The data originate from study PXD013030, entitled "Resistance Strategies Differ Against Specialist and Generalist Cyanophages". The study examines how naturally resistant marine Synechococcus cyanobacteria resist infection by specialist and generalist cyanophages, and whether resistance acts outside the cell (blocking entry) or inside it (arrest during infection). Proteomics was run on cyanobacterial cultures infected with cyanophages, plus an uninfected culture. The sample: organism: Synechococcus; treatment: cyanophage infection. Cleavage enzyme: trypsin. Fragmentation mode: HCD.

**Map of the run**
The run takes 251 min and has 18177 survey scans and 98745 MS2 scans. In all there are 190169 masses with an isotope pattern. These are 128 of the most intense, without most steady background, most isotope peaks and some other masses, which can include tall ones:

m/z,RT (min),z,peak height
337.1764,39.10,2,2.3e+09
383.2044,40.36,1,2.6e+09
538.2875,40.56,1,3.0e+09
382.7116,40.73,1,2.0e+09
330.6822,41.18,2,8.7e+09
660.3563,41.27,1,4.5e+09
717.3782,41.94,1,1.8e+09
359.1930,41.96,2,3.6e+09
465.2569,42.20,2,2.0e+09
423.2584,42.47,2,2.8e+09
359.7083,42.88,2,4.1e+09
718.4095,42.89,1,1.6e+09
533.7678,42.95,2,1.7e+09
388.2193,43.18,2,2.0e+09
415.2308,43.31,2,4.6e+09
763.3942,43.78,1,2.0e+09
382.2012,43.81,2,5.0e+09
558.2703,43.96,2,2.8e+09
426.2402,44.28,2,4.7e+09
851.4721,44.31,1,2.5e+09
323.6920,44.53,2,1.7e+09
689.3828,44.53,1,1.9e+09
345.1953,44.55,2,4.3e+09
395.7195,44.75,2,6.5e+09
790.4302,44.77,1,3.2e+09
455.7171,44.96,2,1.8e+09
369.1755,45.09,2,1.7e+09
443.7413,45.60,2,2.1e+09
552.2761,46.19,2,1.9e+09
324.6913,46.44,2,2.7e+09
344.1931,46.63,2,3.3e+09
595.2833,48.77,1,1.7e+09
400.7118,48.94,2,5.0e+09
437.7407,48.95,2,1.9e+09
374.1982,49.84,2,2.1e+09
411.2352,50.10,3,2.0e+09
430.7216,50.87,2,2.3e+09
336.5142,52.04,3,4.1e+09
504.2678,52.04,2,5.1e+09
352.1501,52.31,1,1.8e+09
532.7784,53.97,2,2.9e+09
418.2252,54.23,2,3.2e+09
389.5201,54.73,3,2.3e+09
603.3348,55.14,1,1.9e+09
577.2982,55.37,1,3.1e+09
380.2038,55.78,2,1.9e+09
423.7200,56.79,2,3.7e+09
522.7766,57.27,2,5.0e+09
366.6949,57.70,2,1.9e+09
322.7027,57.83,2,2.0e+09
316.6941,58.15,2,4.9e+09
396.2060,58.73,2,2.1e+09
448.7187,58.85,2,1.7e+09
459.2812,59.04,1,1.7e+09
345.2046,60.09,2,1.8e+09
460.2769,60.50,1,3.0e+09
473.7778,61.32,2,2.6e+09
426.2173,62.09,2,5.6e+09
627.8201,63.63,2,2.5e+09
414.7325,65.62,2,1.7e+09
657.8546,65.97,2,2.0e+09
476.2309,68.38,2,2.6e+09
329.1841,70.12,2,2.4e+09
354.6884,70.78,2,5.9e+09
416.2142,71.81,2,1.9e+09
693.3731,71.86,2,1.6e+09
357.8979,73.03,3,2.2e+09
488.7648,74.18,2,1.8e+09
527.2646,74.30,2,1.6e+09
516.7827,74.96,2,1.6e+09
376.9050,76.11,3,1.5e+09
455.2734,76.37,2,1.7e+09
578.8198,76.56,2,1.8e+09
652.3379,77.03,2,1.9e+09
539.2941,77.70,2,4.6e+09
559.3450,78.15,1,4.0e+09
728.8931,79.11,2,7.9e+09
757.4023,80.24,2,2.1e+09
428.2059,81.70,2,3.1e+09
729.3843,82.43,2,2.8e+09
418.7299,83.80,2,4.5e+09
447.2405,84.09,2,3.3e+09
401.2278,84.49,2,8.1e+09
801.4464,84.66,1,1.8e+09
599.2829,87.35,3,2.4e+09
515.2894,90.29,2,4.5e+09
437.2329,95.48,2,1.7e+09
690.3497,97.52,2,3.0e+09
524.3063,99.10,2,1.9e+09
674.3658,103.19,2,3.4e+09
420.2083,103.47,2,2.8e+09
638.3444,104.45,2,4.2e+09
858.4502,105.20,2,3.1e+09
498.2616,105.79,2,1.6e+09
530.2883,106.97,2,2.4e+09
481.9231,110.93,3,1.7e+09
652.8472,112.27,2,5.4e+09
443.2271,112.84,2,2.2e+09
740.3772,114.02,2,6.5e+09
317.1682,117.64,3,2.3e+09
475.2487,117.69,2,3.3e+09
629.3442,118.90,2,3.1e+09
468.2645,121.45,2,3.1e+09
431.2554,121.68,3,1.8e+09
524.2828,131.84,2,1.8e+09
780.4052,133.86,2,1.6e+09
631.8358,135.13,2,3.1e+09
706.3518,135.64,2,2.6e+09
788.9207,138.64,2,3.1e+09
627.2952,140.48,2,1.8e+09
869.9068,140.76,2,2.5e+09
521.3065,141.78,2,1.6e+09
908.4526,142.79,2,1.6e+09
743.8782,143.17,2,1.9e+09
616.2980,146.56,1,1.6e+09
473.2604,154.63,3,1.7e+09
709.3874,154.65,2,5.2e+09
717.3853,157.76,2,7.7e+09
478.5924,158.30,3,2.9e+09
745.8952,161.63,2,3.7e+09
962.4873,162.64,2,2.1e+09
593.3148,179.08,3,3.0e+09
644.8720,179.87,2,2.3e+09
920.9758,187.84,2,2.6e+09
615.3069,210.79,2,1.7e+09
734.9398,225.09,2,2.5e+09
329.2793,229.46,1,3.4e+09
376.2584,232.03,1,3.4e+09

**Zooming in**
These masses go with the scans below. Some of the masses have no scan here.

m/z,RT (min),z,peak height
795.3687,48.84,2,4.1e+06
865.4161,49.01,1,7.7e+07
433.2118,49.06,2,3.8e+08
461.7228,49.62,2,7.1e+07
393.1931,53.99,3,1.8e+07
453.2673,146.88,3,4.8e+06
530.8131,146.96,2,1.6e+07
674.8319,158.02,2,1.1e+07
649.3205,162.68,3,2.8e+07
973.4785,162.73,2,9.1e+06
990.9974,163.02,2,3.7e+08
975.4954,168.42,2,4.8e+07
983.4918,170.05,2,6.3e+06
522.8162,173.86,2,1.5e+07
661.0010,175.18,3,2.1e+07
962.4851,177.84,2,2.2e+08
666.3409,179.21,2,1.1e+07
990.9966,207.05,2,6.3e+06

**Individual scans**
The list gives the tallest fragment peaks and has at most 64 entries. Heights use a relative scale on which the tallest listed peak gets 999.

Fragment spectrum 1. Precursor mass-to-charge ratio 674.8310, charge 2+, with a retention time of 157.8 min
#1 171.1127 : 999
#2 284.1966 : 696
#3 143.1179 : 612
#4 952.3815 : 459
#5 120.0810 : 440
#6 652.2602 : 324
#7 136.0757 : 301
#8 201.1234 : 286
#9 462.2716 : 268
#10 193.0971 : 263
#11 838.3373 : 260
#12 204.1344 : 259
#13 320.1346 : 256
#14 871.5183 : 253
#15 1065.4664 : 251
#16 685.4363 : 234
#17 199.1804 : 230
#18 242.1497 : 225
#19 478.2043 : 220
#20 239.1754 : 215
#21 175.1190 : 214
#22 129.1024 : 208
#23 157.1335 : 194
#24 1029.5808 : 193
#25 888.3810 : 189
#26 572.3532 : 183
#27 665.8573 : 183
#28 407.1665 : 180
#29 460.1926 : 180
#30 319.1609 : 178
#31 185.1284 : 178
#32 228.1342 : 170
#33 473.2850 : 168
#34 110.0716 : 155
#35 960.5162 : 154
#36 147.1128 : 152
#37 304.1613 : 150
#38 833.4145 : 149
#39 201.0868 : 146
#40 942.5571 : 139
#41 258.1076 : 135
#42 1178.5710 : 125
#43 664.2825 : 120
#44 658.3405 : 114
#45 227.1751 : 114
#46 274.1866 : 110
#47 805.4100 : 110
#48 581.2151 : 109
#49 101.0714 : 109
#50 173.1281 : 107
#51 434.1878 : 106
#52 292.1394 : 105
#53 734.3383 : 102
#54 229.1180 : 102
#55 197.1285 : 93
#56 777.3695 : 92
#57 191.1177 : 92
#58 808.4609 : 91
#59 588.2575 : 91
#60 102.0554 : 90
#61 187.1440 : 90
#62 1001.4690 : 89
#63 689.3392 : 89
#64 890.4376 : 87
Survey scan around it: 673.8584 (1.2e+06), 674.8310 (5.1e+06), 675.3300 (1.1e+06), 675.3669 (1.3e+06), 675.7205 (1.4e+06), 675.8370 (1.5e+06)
Top candidate: VALLNWAM(ox)DN(deam)GK
Posterior probability: 99%
Explained peaks: 147.1128 is y1, 204.1344 is y2, 319.1609 is y3, 434.1878 is y4, 652.2602 is y6, 838.3373 is y7, 952.3815 is y8, 1065.4664 is y9, 171.1127 is b2, 284.1966 is b3, 129.1024 is y1-18, 588.2575 is y6-64, 888.3810 is y8-64, 1001.4690 is y9-64, 143.1179 is a2

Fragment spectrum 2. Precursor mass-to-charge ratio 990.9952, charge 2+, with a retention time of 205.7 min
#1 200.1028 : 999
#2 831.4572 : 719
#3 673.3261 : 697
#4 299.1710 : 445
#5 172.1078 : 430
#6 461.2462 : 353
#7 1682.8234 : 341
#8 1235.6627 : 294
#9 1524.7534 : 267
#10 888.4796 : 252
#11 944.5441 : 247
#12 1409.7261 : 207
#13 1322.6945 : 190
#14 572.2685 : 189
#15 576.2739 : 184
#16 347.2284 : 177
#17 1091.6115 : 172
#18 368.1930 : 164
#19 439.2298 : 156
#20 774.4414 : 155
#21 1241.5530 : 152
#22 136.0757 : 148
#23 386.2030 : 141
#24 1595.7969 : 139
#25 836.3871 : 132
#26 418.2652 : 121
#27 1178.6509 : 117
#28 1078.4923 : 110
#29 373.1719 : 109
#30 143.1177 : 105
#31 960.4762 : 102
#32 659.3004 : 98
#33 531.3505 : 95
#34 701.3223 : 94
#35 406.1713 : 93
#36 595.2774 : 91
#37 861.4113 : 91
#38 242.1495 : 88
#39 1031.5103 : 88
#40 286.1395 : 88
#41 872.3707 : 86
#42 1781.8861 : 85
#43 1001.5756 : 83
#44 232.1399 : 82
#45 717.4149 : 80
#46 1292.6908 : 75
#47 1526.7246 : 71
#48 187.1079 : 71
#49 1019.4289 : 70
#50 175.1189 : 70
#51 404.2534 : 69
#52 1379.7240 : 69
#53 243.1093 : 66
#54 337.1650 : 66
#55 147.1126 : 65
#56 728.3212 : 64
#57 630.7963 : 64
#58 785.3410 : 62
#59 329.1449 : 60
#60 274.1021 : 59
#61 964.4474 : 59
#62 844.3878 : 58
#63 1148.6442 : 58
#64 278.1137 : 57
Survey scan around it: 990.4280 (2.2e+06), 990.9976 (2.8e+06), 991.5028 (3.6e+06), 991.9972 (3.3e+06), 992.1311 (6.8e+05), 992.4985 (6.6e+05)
Top candidate: (cam)-AAVSADSSGSFIGGGELASLK
Posterior probability: 70%
Explained peaks: 147.1126 is y1, 347.2284 is y3, 418.2652 is y4, 531.3505 is y5, 717.4149 is y7, 774.4414 is y8, 831.4572 is y9, 944.5441 is y10, 1091.6115 is y11, 1178.6509 is y12, 1235.6627 is y13, 1322.6945 is y14, 1409.7261 is y15, 1524.7534 is y16, 1595.7969 is y17, 1682.8234 is y18, 1781.8861 is y19, 200.1028 is b2, 299.1710 is b3, 386.2030 is b4, 572.2685 is b6, 659.3004 is b7, 368.1930 is b4-18, 439.2298 is b5-18, 728.3212 is b8-18, 785.3410 is b9-18, 872.3707 is b10-18, 172.1078 is a2, 187.1079 is internal VS, 274.1021 is internal SAD, 373.1719 is internal VSAD

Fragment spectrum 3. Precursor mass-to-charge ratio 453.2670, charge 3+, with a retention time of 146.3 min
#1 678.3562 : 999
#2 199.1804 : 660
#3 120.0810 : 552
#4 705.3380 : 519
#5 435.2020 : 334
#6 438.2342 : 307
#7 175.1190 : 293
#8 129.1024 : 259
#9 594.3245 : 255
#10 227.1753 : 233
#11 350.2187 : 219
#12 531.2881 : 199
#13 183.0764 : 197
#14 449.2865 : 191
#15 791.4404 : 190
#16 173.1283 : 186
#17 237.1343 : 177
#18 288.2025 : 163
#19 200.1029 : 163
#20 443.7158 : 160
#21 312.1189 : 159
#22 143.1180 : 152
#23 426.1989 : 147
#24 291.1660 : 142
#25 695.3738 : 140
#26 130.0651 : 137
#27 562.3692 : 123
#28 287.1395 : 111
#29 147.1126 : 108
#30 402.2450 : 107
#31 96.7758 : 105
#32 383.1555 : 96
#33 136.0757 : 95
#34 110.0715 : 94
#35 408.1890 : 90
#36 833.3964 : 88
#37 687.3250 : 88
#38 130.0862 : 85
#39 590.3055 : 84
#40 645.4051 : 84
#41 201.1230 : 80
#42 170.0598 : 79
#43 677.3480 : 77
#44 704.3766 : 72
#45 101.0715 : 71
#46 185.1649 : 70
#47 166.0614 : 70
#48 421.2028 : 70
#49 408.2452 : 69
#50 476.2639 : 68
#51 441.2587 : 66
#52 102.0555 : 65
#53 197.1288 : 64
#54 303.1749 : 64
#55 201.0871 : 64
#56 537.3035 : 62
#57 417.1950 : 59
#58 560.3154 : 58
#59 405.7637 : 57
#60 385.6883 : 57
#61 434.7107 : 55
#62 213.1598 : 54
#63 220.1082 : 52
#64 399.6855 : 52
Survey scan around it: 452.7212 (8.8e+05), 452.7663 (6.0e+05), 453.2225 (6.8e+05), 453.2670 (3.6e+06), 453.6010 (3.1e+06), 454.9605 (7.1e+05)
Top candidate: VHLVLTTGVFGSK
Posterior probability: 99%
Explained peaks: 147.1126 is y1, 291.1660 is y3, 438.2342 is y4, 537.3035 is y5, 594.3245 is y6, 695.3738 is y7, 237.1343 is b2, 350.2187 is b3, 449.2865 is b4, 562.3692 is b5, 129.1024 is y1-18, 130.0862 is y1-17, 421.2028 is y4-17, 645.4051 is b6-18, 402.2450 is b8-18(2+), 110.0715 is imm H, 120.0810 is imm F

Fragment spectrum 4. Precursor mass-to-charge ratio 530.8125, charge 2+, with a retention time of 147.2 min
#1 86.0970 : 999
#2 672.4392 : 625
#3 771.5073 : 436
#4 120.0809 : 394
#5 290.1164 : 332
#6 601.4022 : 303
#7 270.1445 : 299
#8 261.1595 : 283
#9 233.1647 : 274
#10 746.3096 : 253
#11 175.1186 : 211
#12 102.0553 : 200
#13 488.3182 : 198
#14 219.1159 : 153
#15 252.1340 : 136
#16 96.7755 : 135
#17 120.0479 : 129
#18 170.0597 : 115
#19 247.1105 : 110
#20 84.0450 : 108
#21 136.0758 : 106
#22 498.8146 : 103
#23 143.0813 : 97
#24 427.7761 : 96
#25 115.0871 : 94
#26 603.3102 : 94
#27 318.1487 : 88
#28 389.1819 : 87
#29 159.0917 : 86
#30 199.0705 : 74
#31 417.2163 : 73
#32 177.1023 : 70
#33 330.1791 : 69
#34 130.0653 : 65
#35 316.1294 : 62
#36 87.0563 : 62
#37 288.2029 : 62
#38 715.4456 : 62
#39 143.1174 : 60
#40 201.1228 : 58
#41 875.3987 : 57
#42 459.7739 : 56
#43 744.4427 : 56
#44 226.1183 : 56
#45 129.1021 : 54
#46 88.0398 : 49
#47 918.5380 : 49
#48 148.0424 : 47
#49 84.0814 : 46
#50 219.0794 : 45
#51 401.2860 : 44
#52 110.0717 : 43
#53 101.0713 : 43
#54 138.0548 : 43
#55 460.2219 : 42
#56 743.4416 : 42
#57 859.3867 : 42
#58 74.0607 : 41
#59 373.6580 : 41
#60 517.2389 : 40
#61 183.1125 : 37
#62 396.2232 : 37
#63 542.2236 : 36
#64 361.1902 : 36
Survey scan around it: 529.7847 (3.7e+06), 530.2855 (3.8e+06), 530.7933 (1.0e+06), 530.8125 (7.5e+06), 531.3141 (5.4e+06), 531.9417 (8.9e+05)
Top candidate: AAM(ox)VALSLLR
Posterior probability: 99%
Explained peaks: 175.1186 is y1, 288.2029 is y2, 401.2860 is y3, 488.3182 is y4, 601.4022 is y5, 672.4392 is y6, 771.5073 is y7, 918.5380 is y8, 459.7739 is y8(2+), 143.0813 is b2, 290.1164 is b3, 389.1819 is b4, 460.2219 is b5, 427.7761 is y8-64(2+), 226.1183 is b3-64, 396.2232 is b5-64, 115.0871 is a2, 361.1902 is a4, 498.8146 is p-64(2+), 183.1125 is internal LS-18, 201.1228 is internal LS, 219.0794 is internal AM(ox), 219.1159 is internal M(ox)V-28, 247.1105 is internal M(ox)V, 318.1487 is internal AM(ox)V, 86.0970 is imm L/I

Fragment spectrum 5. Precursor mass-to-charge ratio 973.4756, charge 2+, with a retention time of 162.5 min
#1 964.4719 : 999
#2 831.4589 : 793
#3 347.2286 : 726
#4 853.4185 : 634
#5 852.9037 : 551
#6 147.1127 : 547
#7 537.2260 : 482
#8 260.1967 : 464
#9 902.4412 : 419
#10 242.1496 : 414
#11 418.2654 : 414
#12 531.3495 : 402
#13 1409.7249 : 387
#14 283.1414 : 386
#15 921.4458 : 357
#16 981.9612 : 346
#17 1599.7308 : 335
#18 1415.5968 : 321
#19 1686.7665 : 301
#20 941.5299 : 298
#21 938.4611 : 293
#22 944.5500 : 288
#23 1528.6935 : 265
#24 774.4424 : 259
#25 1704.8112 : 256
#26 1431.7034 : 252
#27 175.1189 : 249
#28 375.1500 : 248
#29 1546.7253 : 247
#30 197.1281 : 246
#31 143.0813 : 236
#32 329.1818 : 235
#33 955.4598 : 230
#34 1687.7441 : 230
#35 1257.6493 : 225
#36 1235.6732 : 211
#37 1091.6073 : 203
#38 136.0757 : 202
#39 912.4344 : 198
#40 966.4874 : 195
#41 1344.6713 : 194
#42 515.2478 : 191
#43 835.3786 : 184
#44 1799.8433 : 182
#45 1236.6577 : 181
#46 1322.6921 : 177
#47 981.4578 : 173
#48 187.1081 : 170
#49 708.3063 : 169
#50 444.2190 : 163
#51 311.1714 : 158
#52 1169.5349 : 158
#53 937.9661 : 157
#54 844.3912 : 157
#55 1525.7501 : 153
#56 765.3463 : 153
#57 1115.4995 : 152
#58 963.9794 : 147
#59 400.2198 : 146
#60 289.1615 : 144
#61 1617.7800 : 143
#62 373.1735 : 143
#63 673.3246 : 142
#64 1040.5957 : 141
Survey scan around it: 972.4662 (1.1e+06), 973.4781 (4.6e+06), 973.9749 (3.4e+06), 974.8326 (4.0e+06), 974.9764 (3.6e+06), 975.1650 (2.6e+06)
Top candidate: AAVSADSSGSFIGGGELASLK with a sodium ion in place of a proton (+21.982 Da); the site is not settled
Posterior probability: 90%
Explained peaks: 147.1127 is y1, 260.1967 is y2, 347.2286 is y3, 418.2654 is y4, 531.3495 is y5, 774.4424 is y8, 831.4589 is y9, 944.5500 is y10, 1091.6073 is y11, 1235.6732 is y13, 1322.6921 is y14, 1409.7249 is y15, 1546.7253 is y16, 1617.7800 is y17, 1704.8112 is y18, 852.9037 is y18(2+), 902.4412 is y19(2+), 937.9661 is y20(2+), 143.0813 is b2, 242.1496 is b3, 329.1818 is b4, 400.2198 is b5, 537.2260 is b6, 1115.4995 is b12, 1415.5968 is b16, 1528.6935 is b17, 1599.7308 is b18, 1686.7665 is b19, 1799.8433 is b20, 765.3463 is y16-17(2+), 844.3912 is y18-17(2+), 311.1714 is b4-18, 964.4719 is p-18(2+), 187.1081 is internal VS, 938.4611 is y20(2+)+i

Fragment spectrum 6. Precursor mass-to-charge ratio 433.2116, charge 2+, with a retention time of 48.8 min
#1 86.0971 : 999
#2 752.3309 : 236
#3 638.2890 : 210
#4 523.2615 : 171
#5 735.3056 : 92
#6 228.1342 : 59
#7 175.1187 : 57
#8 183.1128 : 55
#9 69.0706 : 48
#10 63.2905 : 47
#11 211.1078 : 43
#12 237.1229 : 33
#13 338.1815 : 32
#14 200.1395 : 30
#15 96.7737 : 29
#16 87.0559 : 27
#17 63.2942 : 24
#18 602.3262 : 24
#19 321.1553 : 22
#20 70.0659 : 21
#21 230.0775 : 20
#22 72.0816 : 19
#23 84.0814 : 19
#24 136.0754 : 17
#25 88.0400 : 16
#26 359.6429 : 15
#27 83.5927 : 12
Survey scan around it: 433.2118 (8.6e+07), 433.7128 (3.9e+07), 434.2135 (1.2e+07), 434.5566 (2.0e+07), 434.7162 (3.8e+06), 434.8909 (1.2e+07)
Top candidate: INDGQYR
Posterior probability: 99%
Explained peaks: 175.1187 is y1, 338.1815 is y2, 523.2615 is y4, 638.2890 is y5, 752.3309 is y6, 228.1342 is b2, 321.1553 is y2-17, 735.3056 is y6-17, 211.1078 is b2-17, 200.1395 is a2, 230.0775 is internal ND, 86.0971 is imm L/I, 87.0559 is imm N, 88.0400 is imm D, 136.0754 is imm Y

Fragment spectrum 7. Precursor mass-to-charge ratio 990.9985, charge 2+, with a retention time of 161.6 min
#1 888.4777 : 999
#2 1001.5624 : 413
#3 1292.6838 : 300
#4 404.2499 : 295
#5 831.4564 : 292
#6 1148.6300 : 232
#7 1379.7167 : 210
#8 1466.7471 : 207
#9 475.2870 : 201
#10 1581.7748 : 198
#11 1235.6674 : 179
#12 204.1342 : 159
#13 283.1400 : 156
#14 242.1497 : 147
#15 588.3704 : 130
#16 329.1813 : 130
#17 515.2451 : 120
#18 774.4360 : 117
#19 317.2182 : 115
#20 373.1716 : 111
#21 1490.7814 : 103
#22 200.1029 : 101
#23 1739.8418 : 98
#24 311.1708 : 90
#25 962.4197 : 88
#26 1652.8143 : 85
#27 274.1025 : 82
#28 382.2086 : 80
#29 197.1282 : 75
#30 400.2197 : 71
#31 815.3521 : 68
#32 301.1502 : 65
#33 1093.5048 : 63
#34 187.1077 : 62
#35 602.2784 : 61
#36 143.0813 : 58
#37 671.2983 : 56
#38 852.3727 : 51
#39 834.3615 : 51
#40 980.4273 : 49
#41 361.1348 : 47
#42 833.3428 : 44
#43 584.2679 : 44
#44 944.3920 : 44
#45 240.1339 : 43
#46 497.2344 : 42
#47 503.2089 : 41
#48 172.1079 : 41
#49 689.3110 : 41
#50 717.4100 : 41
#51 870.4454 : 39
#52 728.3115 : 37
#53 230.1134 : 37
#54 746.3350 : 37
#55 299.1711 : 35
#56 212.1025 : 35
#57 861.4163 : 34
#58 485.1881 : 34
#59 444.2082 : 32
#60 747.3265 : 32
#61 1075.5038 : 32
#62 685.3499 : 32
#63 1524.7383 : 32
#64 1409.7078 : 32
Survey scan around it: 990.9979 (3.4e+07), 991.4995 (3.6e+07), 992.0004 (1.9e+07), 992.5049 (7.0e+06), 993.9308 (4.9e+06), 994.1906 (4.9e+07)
Top candidate: unknown

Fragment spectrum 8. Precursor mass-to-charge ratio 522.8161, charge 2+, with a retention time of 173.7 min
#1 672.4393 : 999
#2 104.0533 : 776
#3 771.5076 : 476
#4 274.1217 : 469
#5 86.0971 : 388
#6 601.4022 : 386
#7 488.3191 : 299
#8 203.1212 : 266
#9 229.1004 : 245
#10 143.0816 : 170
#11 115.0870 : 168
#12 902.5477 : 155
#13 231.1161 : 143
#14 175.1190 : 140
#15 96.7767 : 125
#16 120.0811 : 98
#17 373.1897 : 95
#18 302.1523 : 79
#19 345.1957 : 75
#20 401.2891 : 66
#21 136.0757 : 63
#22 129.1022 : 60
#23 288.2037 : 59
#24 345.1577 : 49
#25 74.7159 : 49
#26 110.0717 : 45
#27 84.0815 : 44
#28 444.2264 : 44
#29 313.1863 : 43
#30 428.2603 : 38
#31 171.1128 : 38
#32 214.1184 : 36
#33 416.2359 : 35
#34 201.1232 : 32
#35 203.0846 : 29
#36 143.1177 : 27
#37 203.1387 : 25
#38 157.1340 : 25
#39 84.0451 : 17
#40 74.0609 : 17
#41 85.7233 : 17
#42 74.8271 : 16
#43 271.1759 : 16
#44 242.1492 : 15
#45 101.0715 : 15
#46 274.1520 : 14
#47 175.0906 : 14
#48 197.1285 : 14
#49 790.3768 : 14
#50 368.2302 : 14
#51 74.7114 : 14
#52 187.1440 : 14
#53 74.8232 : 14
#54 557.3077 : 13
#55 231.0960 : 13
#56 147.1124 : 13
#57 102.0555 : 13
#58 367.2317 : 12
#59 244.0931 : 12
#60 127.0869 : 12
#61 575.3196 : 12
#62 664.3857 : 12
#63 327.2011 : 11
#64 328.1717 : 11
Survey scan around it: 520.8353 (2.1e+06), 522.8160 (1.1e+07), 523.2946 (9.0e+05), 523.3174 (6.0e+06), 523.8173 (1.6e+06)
Compared with scan 4, this peptide measures about 15.99 Da lighter. Recurring here: that scan's b2, y1, y2, y3, y4, y5, y6 and y7. Moved by the same mass: scan 4's b3 to 274.1217, b4 to 373.1897, b5 to 444.2264, y8 to 902.5477.
Top candidate: AAMVALSLLR
Posterior probability: 99%
Explained peaks: 175.1190 is y1, 288.2037 is y2, 401.2891 is y3, 488.3191 is y4, 601.4022 is y5, 672.4393 is y6, 771.5076 is y7, 902.5477 is y8, 143.0816 is b2, 274.1217 is b3, 373.1897 is b4, 444.2264 is b5, 557.3077 is b6, 271.1759 is y2-17, 115.0870 is a2, 345.1957 is a4, 143.1177 is internal VA-28, 171.1128 is internal VA, 175.0906 is internal AM-28, 201.1232 is internal LS, 203.0846 is internal AM, 203.1212 is internal MV-28, 231.1161 is internal MV, 302.1523 is internal AMV, 86.0971 is imm L/I, 104.0533 is imm M

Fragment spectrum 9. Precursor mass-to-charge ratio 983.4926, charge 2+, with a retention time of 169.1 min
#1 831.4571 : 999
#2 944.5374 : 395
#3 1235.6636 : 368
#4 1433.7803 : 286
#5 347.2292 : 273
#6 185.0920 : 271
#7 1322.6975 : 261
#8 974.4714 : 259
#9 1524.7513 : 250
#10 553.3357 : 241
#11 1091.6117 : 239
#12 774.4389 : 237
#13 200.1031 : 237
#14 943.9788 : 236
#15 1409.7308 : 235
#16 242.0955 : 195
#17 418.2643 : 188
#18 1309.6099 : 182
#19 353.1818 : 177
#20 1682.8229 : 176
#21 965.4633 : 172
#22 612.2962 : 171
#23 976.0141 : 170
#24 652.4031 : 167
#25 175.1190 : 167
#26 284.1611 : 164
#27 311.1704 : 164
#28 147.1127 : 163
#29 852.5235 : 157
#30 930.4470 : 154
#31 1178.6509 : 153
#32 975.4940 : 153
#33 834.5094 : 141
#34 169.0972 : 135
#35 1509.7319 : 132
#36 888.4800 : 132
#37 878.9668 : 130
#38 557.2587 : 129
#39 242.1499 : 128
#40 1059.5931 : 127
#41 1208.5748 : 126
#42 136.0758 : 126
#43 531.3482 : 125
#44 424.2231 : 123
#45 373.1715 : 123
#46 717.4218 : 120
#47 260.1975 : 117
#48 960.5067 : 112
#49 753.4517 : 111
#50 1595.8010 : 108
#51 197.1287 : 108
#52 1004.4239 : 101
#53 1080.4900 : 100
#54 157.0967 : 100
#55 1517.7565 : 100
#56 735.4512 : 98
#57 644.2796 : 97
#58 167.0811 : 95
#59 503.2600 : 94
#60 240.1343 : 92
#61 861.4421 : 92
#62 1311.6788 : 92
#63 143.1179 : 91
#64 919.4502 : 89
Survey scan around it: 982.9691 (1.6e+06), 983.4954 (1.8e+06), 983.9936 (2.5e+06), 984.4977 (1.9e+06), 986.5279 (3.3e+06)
Against scan 5, this peptide measures about 20.03 Da heavier. Recurring here: that scan's y5, y8, y9, y10, y11, y13, y14 and y15. Moved by the same mass: scan 5's b6 to 557.2587.
Top candidate: (ac)-AAVSADSSGSFIGGGELASLK
Posterior probability: 80%
Explained peaks: 147.1127 is y1, 260.1975 is y2, 347.2292 is y3, 418.2643 is y4, 531.3482 is y5, 717.4218 is y7, 774.4389 is y8, 831.4571 is y9, 944.5374 is y10, 1091.6117 is y11, 1178.6509 is y12, 1235.6636 is y13, 1322.6975 is y14, 1409.7308 is y15, 1524.7513 is y16, 1595.8010 is y17, 1682.8229 is y18, 185.0920 is b2, 284.1611 is b3, 557.2587 is b6, 167.0811 is b2-18, 353.1818 is b4-18, 424.2231 is b5-18, 1004.4239 is b11-18, 157.0967 is a2, 373.1715 is internal VSAD

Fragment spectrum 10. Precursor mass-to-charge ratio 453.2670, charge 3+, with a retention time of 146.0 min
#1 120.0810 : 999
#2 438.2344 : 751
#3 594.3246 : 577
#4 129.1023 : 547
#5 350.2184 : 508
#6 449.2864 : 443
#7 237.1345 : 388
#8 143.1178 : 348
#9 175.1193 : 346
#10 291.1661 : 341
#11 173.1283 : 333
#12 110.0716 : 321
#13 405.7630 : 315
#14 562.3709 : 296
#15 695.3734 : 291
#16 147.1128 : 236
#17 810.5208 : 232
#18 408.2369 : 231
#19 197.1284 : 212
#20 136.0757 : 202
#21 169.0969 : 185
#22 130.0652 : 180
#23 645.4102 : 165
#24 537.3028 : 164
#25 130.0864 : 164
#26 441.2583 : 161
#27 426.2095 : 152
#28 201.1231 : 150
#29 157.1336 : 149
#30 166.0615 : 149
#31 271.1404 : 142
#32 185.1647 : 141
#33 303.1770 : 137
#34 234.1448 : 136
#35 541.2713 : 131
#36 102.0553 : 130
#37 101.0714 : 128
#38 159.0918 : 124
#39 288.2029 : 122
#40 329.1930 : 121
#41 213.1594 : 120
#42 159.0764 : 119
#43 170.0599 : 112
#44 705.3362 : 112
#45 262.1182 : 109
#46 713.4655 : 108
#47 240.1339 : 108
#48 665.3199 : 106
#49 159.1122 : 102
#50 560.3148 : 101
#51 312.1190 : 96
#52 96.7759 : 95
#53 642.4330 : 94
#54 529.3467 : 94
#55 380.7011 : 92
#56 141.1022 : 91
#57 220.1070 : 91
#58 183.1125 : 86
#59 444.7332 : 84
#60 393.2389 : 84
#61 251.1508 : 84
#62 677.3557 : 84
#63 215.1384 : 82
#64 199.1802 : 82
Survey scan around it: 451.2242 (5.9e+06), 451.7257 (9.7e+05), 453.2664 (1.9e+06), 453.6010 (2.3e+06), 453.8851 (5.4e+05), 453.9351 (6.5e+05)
Same precursor as scan 3 and at about the same time. Shared peaks include scan 3's b4, b5, y1, y3, y4, y5, y6 and y7.
Top candidate: VHLVLTTGVFGSK
Posterior probability: 99%
Explained peaks: 147.1128 is y1, 234.1448 is y2, 291.1661 is y3, 438.2344 is y4, 537.3028 is y5, 594.3246 is y6, 695.3734 is y7, 237.1345 is b2, 350.2184 is b3, 449.2864 is b4, 562.3709 is b5, 129.1023 is y1-18, 130.0864 is y1-17, 677.3557 is y7-18, 645.4102 is b6-18, 159.0764 is internal TG, 185.1647 is internal LV-28, 197.1284 is internal LT-18, 213.1594 is internal LV, 215.1384 is internal LT, 251.1508 is internal HL, 110.0716 is imm H, 120.0810 is imm F

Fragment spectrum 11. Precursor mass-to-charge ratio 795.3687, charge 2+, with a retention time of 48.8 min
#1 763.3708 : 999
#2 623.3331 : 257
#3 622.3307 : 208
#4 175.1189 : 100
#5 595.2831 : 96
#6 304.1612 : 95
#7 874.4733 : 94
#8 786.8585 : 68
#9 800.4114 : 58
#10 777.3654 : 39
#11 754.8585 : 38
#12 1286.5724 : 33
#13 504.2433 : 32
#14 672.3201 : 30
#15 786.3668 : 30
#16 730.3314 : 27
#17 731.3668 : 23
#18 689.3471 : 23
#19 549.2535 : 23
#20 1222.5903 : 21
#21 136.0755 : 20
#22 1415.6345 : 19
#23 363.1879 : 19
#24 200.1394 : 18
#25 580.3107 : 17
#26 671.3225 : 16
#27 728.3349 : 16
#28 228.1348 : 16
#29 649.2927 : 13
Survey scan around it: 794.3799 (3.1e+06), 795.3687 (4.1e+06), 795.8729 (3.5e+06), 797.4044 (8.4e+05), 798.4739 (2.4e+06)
Top candidate: NLM(ox)QNSRPEAEER
Posterior probability: 90%
Explained peaks: 175.1189 is y1, 304.1612 is y2, 504.2433 is y4, 730.3314 is y6, 228.1348 is b2, 1286.5724 is b11, 1415.6345 is b12, 200.1394 is a2, 763.3708 is p-64(2+), 786.3668 is p-18(2+), 786.8585 is p-17(2+)

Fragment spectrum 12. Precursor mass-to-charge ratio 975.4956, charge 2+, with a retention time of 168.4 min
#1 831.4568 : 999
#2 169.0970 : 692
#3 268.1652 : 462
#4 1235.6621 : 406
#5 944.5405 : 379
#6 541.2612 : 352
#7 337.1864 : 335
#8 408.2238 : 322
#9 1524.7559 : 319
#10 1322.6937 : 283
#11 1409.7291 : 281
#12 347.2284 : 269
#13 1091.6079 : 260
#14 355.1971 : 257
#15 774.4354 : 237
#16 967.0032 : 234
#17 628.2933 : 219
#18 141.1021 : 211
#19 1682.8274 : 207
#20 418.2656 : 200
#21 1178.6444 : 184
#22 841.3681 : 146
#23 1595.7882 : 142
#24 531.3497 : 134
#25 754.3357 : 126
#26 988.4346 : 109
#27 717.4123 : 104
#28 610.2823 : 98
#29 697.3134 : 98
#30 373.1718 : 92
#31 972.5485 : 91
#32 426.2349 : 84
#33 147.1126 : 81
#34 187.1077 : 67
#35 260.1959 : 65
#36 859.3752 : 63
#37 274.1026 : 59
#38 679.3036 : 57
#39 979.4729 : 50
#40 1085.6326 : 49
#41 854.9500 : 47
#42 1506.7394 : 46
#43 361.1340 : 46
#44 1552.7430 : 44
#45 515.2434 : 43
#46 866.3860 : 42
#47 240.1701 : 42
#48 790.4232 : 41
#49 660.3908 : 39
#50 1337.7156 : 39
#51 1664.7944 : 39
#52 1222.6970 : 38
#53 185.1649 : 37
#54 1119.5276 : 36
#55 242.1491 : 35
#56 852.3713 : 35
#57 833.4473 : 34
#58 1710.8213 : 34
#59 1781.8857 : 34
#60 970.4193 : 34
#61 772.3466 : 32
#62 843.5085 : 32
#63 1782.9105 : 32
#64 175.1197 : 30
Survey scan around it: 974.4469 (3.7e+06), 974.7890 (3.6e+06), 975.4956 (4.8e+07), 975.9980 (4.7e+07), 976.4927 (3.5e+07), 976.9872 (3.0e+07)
Compared with scan 5, the neutral mass is about 4.04 Da heavier. Recurring here: that scan's y5, y8, y9, y10, y11, y13, y14 and y15. Shifted by that mass: that scan's b6 to 541.2612, b12 to 1119.5276.
Top candidate: (+26)-AAVSADSSGSFIGGGELASLK
Posterior probability: 90%
Explained peaks: 147.1126 is y1, 260.1959 is y2, 347.2284 is y3, 418.2656 is y4, 531.3497 is y5, 660.3908 is y6, 717.4123 is y7, 774.4354 is y8, 831.4568 is y9, 944.5405 is y10, 1091.6079 is y11, 1178.6444 is y12, 1235.6621 is y13, 1322.6937 is y14, 1409.7291 is y15, 1524.7559 is y16, 1595.7882 is y17, 1682.8274 is y18, 1781.8857 is y19, 169.0970 is b2, 268.1652 is b3, 355.1971 is b4, 426.2349 is b5, 541.2612 is b6, 628.2933 is b7, 772.3466 is b9, 859.3752 is b10, 1119.5276 is b12, 1506.7394 is y16-18, 337.1864 is b4-18, 408.2238 is b5-18, 610.2823 is b7-18, 697.3134 is b8-18, 754.3357 is b9-18, 841.3681 is b10-18, 988.4346 is b11-18, 141.1021 is a2, 240.1701 is a3, 187.1077 is internal VS, 274.1026 is internal SAD, 361.1340 is internal SADS, 373.1718 is internal VSAD

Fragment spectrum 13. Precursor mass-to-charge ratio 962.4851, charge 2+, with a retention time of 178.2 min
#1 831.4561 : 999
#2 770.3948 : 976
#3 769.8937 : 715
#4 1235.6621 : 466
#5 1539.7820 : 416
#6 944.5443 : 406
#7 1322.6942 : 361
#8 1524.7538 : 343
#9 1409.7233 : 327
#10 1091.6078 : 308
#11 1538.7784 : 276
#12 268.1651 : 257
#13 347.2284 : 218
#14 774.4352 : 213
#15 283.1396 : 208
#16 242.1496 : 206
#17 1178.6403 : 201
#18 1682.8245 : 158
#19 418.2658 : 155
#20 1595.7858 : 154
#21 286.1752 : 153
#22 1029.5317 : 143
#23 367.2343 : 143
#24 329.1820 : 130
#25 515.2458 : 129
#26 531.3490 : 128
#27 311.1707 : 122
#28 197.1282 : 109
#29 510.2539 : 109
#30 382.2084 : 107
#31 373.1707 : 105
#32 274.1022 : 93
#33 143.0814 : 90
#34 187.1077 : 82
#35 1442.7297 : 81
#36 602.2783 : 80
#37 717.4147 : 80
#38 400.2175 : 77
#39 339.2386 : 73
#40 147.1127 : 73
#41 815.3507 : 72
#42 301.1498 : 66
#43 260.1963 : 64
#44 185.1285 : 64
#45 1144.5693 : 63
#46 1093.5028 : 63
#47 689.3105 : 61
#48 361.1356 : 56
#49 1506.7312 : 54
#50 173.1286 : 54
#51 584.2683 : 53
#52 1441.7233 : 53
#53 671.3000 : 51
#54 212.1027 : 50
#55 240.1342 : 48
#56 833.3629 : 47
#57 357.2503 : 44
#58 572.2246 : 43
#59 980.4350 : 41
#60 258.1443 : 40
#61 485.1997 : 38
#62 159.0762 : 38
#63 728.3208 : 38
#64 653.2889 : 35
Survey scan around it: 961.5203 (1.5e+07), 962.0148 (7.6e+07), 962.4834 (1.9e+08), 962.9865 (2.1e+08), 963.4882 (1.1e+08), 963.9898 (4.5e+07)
Compared with scan 5, the neutral mass is about 21.98 Da lighter. The peaks in common include scan 5's y5, y8, y9, y10, y11, y13, y14 and y15. Moved by the same mass: scan 5's b6 to 515.2458, y16 to 1524.7538, y17 to 1595.7858, y18 to 1682.8245.
Top candidate: AAVSADSSGSFIGGGELASLK
Posterior probability: 99%
Explained peaks: 147.1127 is y1, 260.1963 is y2, 347.2284 is y3, 418.2658 is y4, 531.3490 is y5, 717.4147 is y7, 774.4352 is y8, 831.4561 is y9, 944.5443 is y10, 1091.6078 is y11, 1178.6403 is y12, 1235.6621 is y13, 1322.6942 is y14, 1409.7233 is y15, 1524.7538 is y16, 1595.7858 is y17, 1682.8245 is y18, 143.0814 is b2, 242.1496 is b3, 329.1820 is b4, 400.2175 is b5, 515.2458 is b6, 602.2783 is b7, 689.3105 is b8, 833.3629 is b10, 980.4350 is b11, 311.1707 is b4-18, 382.2084 is b5-18, 584.2683 is b7-18, 671.3000 is b8-18, 728.3208 is b9-18, 815.3507 is b10-18, 159.0762 is internal SA, 185.1285 is internal LA, 187.1077 is internal VS, 240.1342 is internal AVS-18, 258.1443 is internal AVS, 274.1022 is internal SAD, 361.1356 is internal SADS, 373.1707 is internal VSAD

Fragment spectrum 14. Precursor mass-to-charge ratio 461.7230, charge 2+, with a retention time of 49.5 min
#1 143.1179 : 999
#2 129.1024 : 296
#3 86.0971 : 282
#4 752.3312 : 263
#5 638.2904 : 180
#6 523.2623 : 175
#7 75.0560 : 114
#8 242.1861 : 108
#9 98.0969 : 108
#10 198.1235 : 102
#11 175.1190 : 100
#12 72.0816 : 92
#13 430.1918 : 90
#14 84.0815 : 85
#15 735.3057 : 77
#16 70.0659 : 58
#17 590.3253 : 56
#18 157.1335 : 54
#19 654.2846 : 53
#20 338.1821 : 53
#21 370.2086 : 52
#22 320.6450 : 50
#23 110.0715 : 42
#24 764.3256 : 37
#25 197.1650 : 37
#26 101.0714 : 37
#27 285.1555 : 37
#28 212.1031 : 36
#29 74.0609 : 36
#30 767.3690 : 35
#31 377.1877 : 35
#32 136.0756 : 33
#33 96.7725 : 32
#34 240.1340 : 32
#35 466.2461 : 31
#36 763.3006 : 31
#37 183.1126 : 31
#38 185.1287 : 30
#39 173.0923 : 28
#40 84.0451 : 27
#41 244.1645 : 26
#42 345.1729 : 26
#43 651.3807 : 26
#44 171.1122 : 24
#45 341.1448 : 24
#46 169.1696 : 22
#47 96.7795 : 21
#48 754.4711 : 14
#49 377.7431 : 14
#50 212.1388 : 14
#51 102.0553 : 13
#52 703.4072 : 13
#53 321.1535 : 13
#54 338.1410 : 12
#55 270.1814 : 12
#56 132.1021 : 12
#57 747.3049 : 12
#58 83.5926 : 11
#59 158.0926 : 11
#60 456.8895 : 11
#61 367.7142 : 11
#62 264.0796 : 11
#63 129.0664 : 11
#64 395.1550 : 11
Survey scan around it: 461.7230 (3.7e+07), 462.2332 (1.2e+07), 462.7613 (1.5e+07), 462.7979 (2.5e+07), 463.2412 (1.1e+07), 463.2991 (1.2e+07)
Relative to scan 6, the neutral mass is about 57.02 Da heavier. Shared peaks include scan 6's y1, y2, y4, y5 and y6. Moved by the same mass: that scan's b2 to 285.1555.
Top candidate: (cam)-INDGQYR
Posterior probability: 90%
Explained peaks: 175.1190 is y1, 338.1821 is y2, 523.2623 is y4, 638.2904 is y5, 752.3312 is y6, 171.1122 is b1, 285.1555 is b2, 158.0926 is y1-17, 321.1535 is y2-17, 735.3057 is y6-17, 143.1179 is a1, 84.0451 is imm Q-17, 86.0971 is imm L/I, 101.0714 is imm Q, 136.0756 is imm Y

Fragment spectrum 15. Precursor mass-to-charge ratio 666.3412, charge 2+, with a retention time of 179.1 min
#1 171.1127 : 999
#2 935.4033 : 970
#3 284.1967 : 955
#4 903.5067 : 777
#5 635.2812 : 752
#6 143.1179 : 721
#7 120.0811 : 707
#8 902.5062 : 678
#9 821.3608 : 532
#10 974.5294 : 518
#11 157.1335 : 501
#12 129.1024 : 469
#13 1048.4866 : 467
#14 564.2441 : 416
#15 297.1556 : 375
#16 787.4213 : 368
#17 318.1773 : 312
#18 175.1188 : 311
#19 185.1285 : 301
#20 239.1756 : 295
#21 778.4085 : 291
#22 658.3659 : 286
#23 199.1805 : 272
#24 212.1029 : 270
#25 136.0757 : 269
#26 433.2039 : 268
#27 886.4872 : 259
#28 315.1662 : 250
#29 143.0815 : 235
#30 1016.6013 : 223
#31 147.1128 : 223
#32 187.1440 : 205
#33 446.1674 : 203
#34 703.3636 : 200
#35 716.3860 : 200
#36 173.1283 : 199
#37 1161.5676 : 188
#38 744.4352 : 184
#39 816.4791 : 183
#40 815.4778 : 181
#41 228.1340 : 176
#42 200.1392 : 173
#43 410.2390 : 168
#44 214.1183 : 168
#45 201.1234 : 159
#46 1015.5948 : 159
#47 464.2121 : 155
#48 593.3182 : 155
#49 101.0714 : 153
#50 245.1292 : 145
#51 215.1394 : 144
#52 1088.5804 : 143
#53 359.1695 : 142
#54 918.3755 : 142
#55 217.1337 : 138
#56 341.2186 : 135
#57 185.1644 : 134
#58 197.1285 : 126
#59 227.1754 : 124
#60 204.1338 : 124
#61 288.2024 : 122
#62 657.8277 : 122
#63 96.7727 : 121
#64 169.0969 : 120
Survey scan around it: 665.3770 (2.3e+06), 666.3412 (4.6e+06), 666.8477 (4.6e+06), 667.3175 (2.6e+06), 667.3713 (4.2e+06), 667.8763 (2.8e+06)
Compared with scan 1, the neutral mass is about 16.98 Da lighter. Recurring here: that scan's b2, b3, y1 and y2. Shifted by that mass: that scan's y6 to 635.2812, y7 to 821.3608, y8 to 935.4033, y9 to 1048.4866.
Top candidate: VALLNWAMDNGK
Posterior probability: 99%
Explained peaks: 147.1128 is y1, 204.1338 is y2, 318.1773 is y3, 433.2039 is y4, 564.2441 is y5, 635.2812 is y6, 821.3608 is y7, 935.4033 is y8, 1048.4866 is y9, 1161.5676 is y10, 171.1127 is b2, 284.1967 is b3, 129.1024 is y1-18, 918.3755 is y8-17, 143.1179 is a2, 657.8277 is p-17(2+), 341.2186 is internal LLN
Probably mixed in: AAATISANASAIIR/2 at m/z 665.38, with 143.0815 is b2, 175.1188 is y1, 214.1183 is b3, 288.2024 is y2, 315.1662 is b4, 744.4352 is y7, 815.4778 is y8, 902.5062 is y9, 1015.5948 is y10

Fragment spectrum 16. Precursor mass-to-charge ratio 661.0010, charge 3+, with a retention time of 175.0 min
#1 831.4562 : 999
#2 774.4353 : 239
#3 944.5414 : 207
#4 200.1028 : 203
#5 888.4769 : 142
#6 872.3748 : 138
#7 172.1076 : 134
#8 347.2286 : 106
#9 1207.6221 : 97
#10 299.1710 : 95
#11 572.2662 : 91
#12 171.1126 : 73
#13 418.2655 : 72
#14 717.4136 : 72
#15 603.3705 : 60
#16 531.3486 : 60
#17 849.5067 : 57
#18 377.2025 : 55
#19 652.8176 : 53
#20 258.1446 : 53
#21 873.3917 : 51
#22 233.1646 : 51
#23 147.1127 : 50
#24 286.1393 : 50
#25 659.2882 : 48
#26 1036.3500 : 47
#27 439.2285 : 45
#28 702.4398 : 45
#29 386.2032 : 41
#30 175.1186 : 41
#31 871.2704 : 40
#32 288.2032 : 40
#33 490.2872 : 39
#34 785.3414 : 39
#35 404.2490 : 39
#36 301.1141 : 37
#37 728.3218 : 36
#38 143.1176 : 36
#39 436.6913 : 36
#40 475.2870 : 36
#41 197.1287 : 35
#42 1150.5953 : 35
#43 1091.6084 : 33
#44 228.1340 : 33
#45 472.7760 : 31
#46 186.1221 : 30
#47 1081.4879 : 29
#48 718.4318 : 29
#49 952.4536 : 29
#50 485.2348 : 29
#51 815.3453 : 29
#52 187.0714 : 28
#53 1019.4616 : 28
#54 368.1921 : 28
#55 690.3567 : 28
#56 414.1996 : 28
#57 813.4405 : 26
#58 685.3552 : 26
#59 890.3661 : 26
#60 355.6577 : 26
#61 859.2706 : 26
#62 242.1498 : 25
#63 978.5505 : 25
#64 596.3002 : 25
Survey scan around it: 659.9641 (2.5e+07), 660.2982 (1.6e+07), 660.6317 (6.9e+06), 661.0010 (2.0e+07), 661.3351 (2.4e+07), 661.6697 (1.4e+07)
Against scan 13, this peptide measures about 57.03 Da heavier. Shared peaks include scan 13's y3, y4, y5, y7, y8, y9, y10 and y11. Moved by the same mass: scan 13's b2 to 200.1028, b3 to 299.1710, b4 to 386.2032, b6 to 572.2662.
Top candidate: (cam)-AAVSADSSGSFIGGGELASLK
Posterior probability: 70%
Explained peaks: 147.1127 is y1, 347.2286 is y3, 418.2655 is y4, 531.3486 is y5, 717.4136 is y7, 774.4353 is y8, 831.4562 is y9, 944.5414 is y10, 472.7760 is y10(2+), 1091.6084 is y11, 200.1028 is b2, 299.1710 is b3, 386.2032 is b4, 572.2662 is b6, 813.4405 is y9-18, 368.1921 is b4-18, 439.2285 is b5-18, 728.3218 is b8-18, 785.3414 is b9-18, 872.3748 is b10-18, 172.1076 is a2, 143.1176 is internal AV-28, 171.1126 is internal AV, 187.0714 is internal AD, 228.1340 is internal IGG, 258.1446 is internal AVS, 301.1141 is internal GGGE

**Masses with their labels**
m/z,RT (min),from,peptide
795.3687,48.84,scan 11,NLM(ox)QNSRPEAEER
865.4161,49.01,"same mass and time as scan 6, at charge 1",INDGQYR
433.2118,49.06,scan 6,INDGQYR
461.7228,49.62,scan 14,(cam)-INDGQYR
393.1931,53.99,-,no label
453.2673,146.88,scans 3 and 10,VHLVLTTGVFGSK
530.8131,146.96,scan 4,AAM(ox)VALSLLR
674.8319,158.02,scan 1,VALLNWAM(ox)DN(deam)GK
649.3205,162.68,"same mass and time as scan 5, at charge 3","AAVSADSSGSFIGGGELASLK and a sodium ion in place of a proton (+21.982 Da), position not fixed by the fragments"
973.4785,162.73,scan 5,AAVSADSSGSFIGGGELASLK with a sodium ion in place of a proton (+21.982 Da); the site is not settled
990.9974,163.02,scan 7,no label
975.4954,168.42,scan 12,(+26)-AAVSADSSGSFIGGGELASLK
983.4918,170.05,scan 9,(ac)-AAVSADSSGSFIGGGELASLK (uncertain)
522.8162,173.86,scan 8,AAMVALSLLR
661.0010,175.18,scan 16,(cam)-AAVSADSSGSFIGGGELASLK (uncertain)
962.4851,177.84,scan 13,AAVSADSSGSFIGGGELASLK
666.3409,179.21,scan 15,VALLNWAMDNGK
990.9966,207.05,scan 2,(cam)-AAVSADSSGSFIGGGELASLK (uncertain)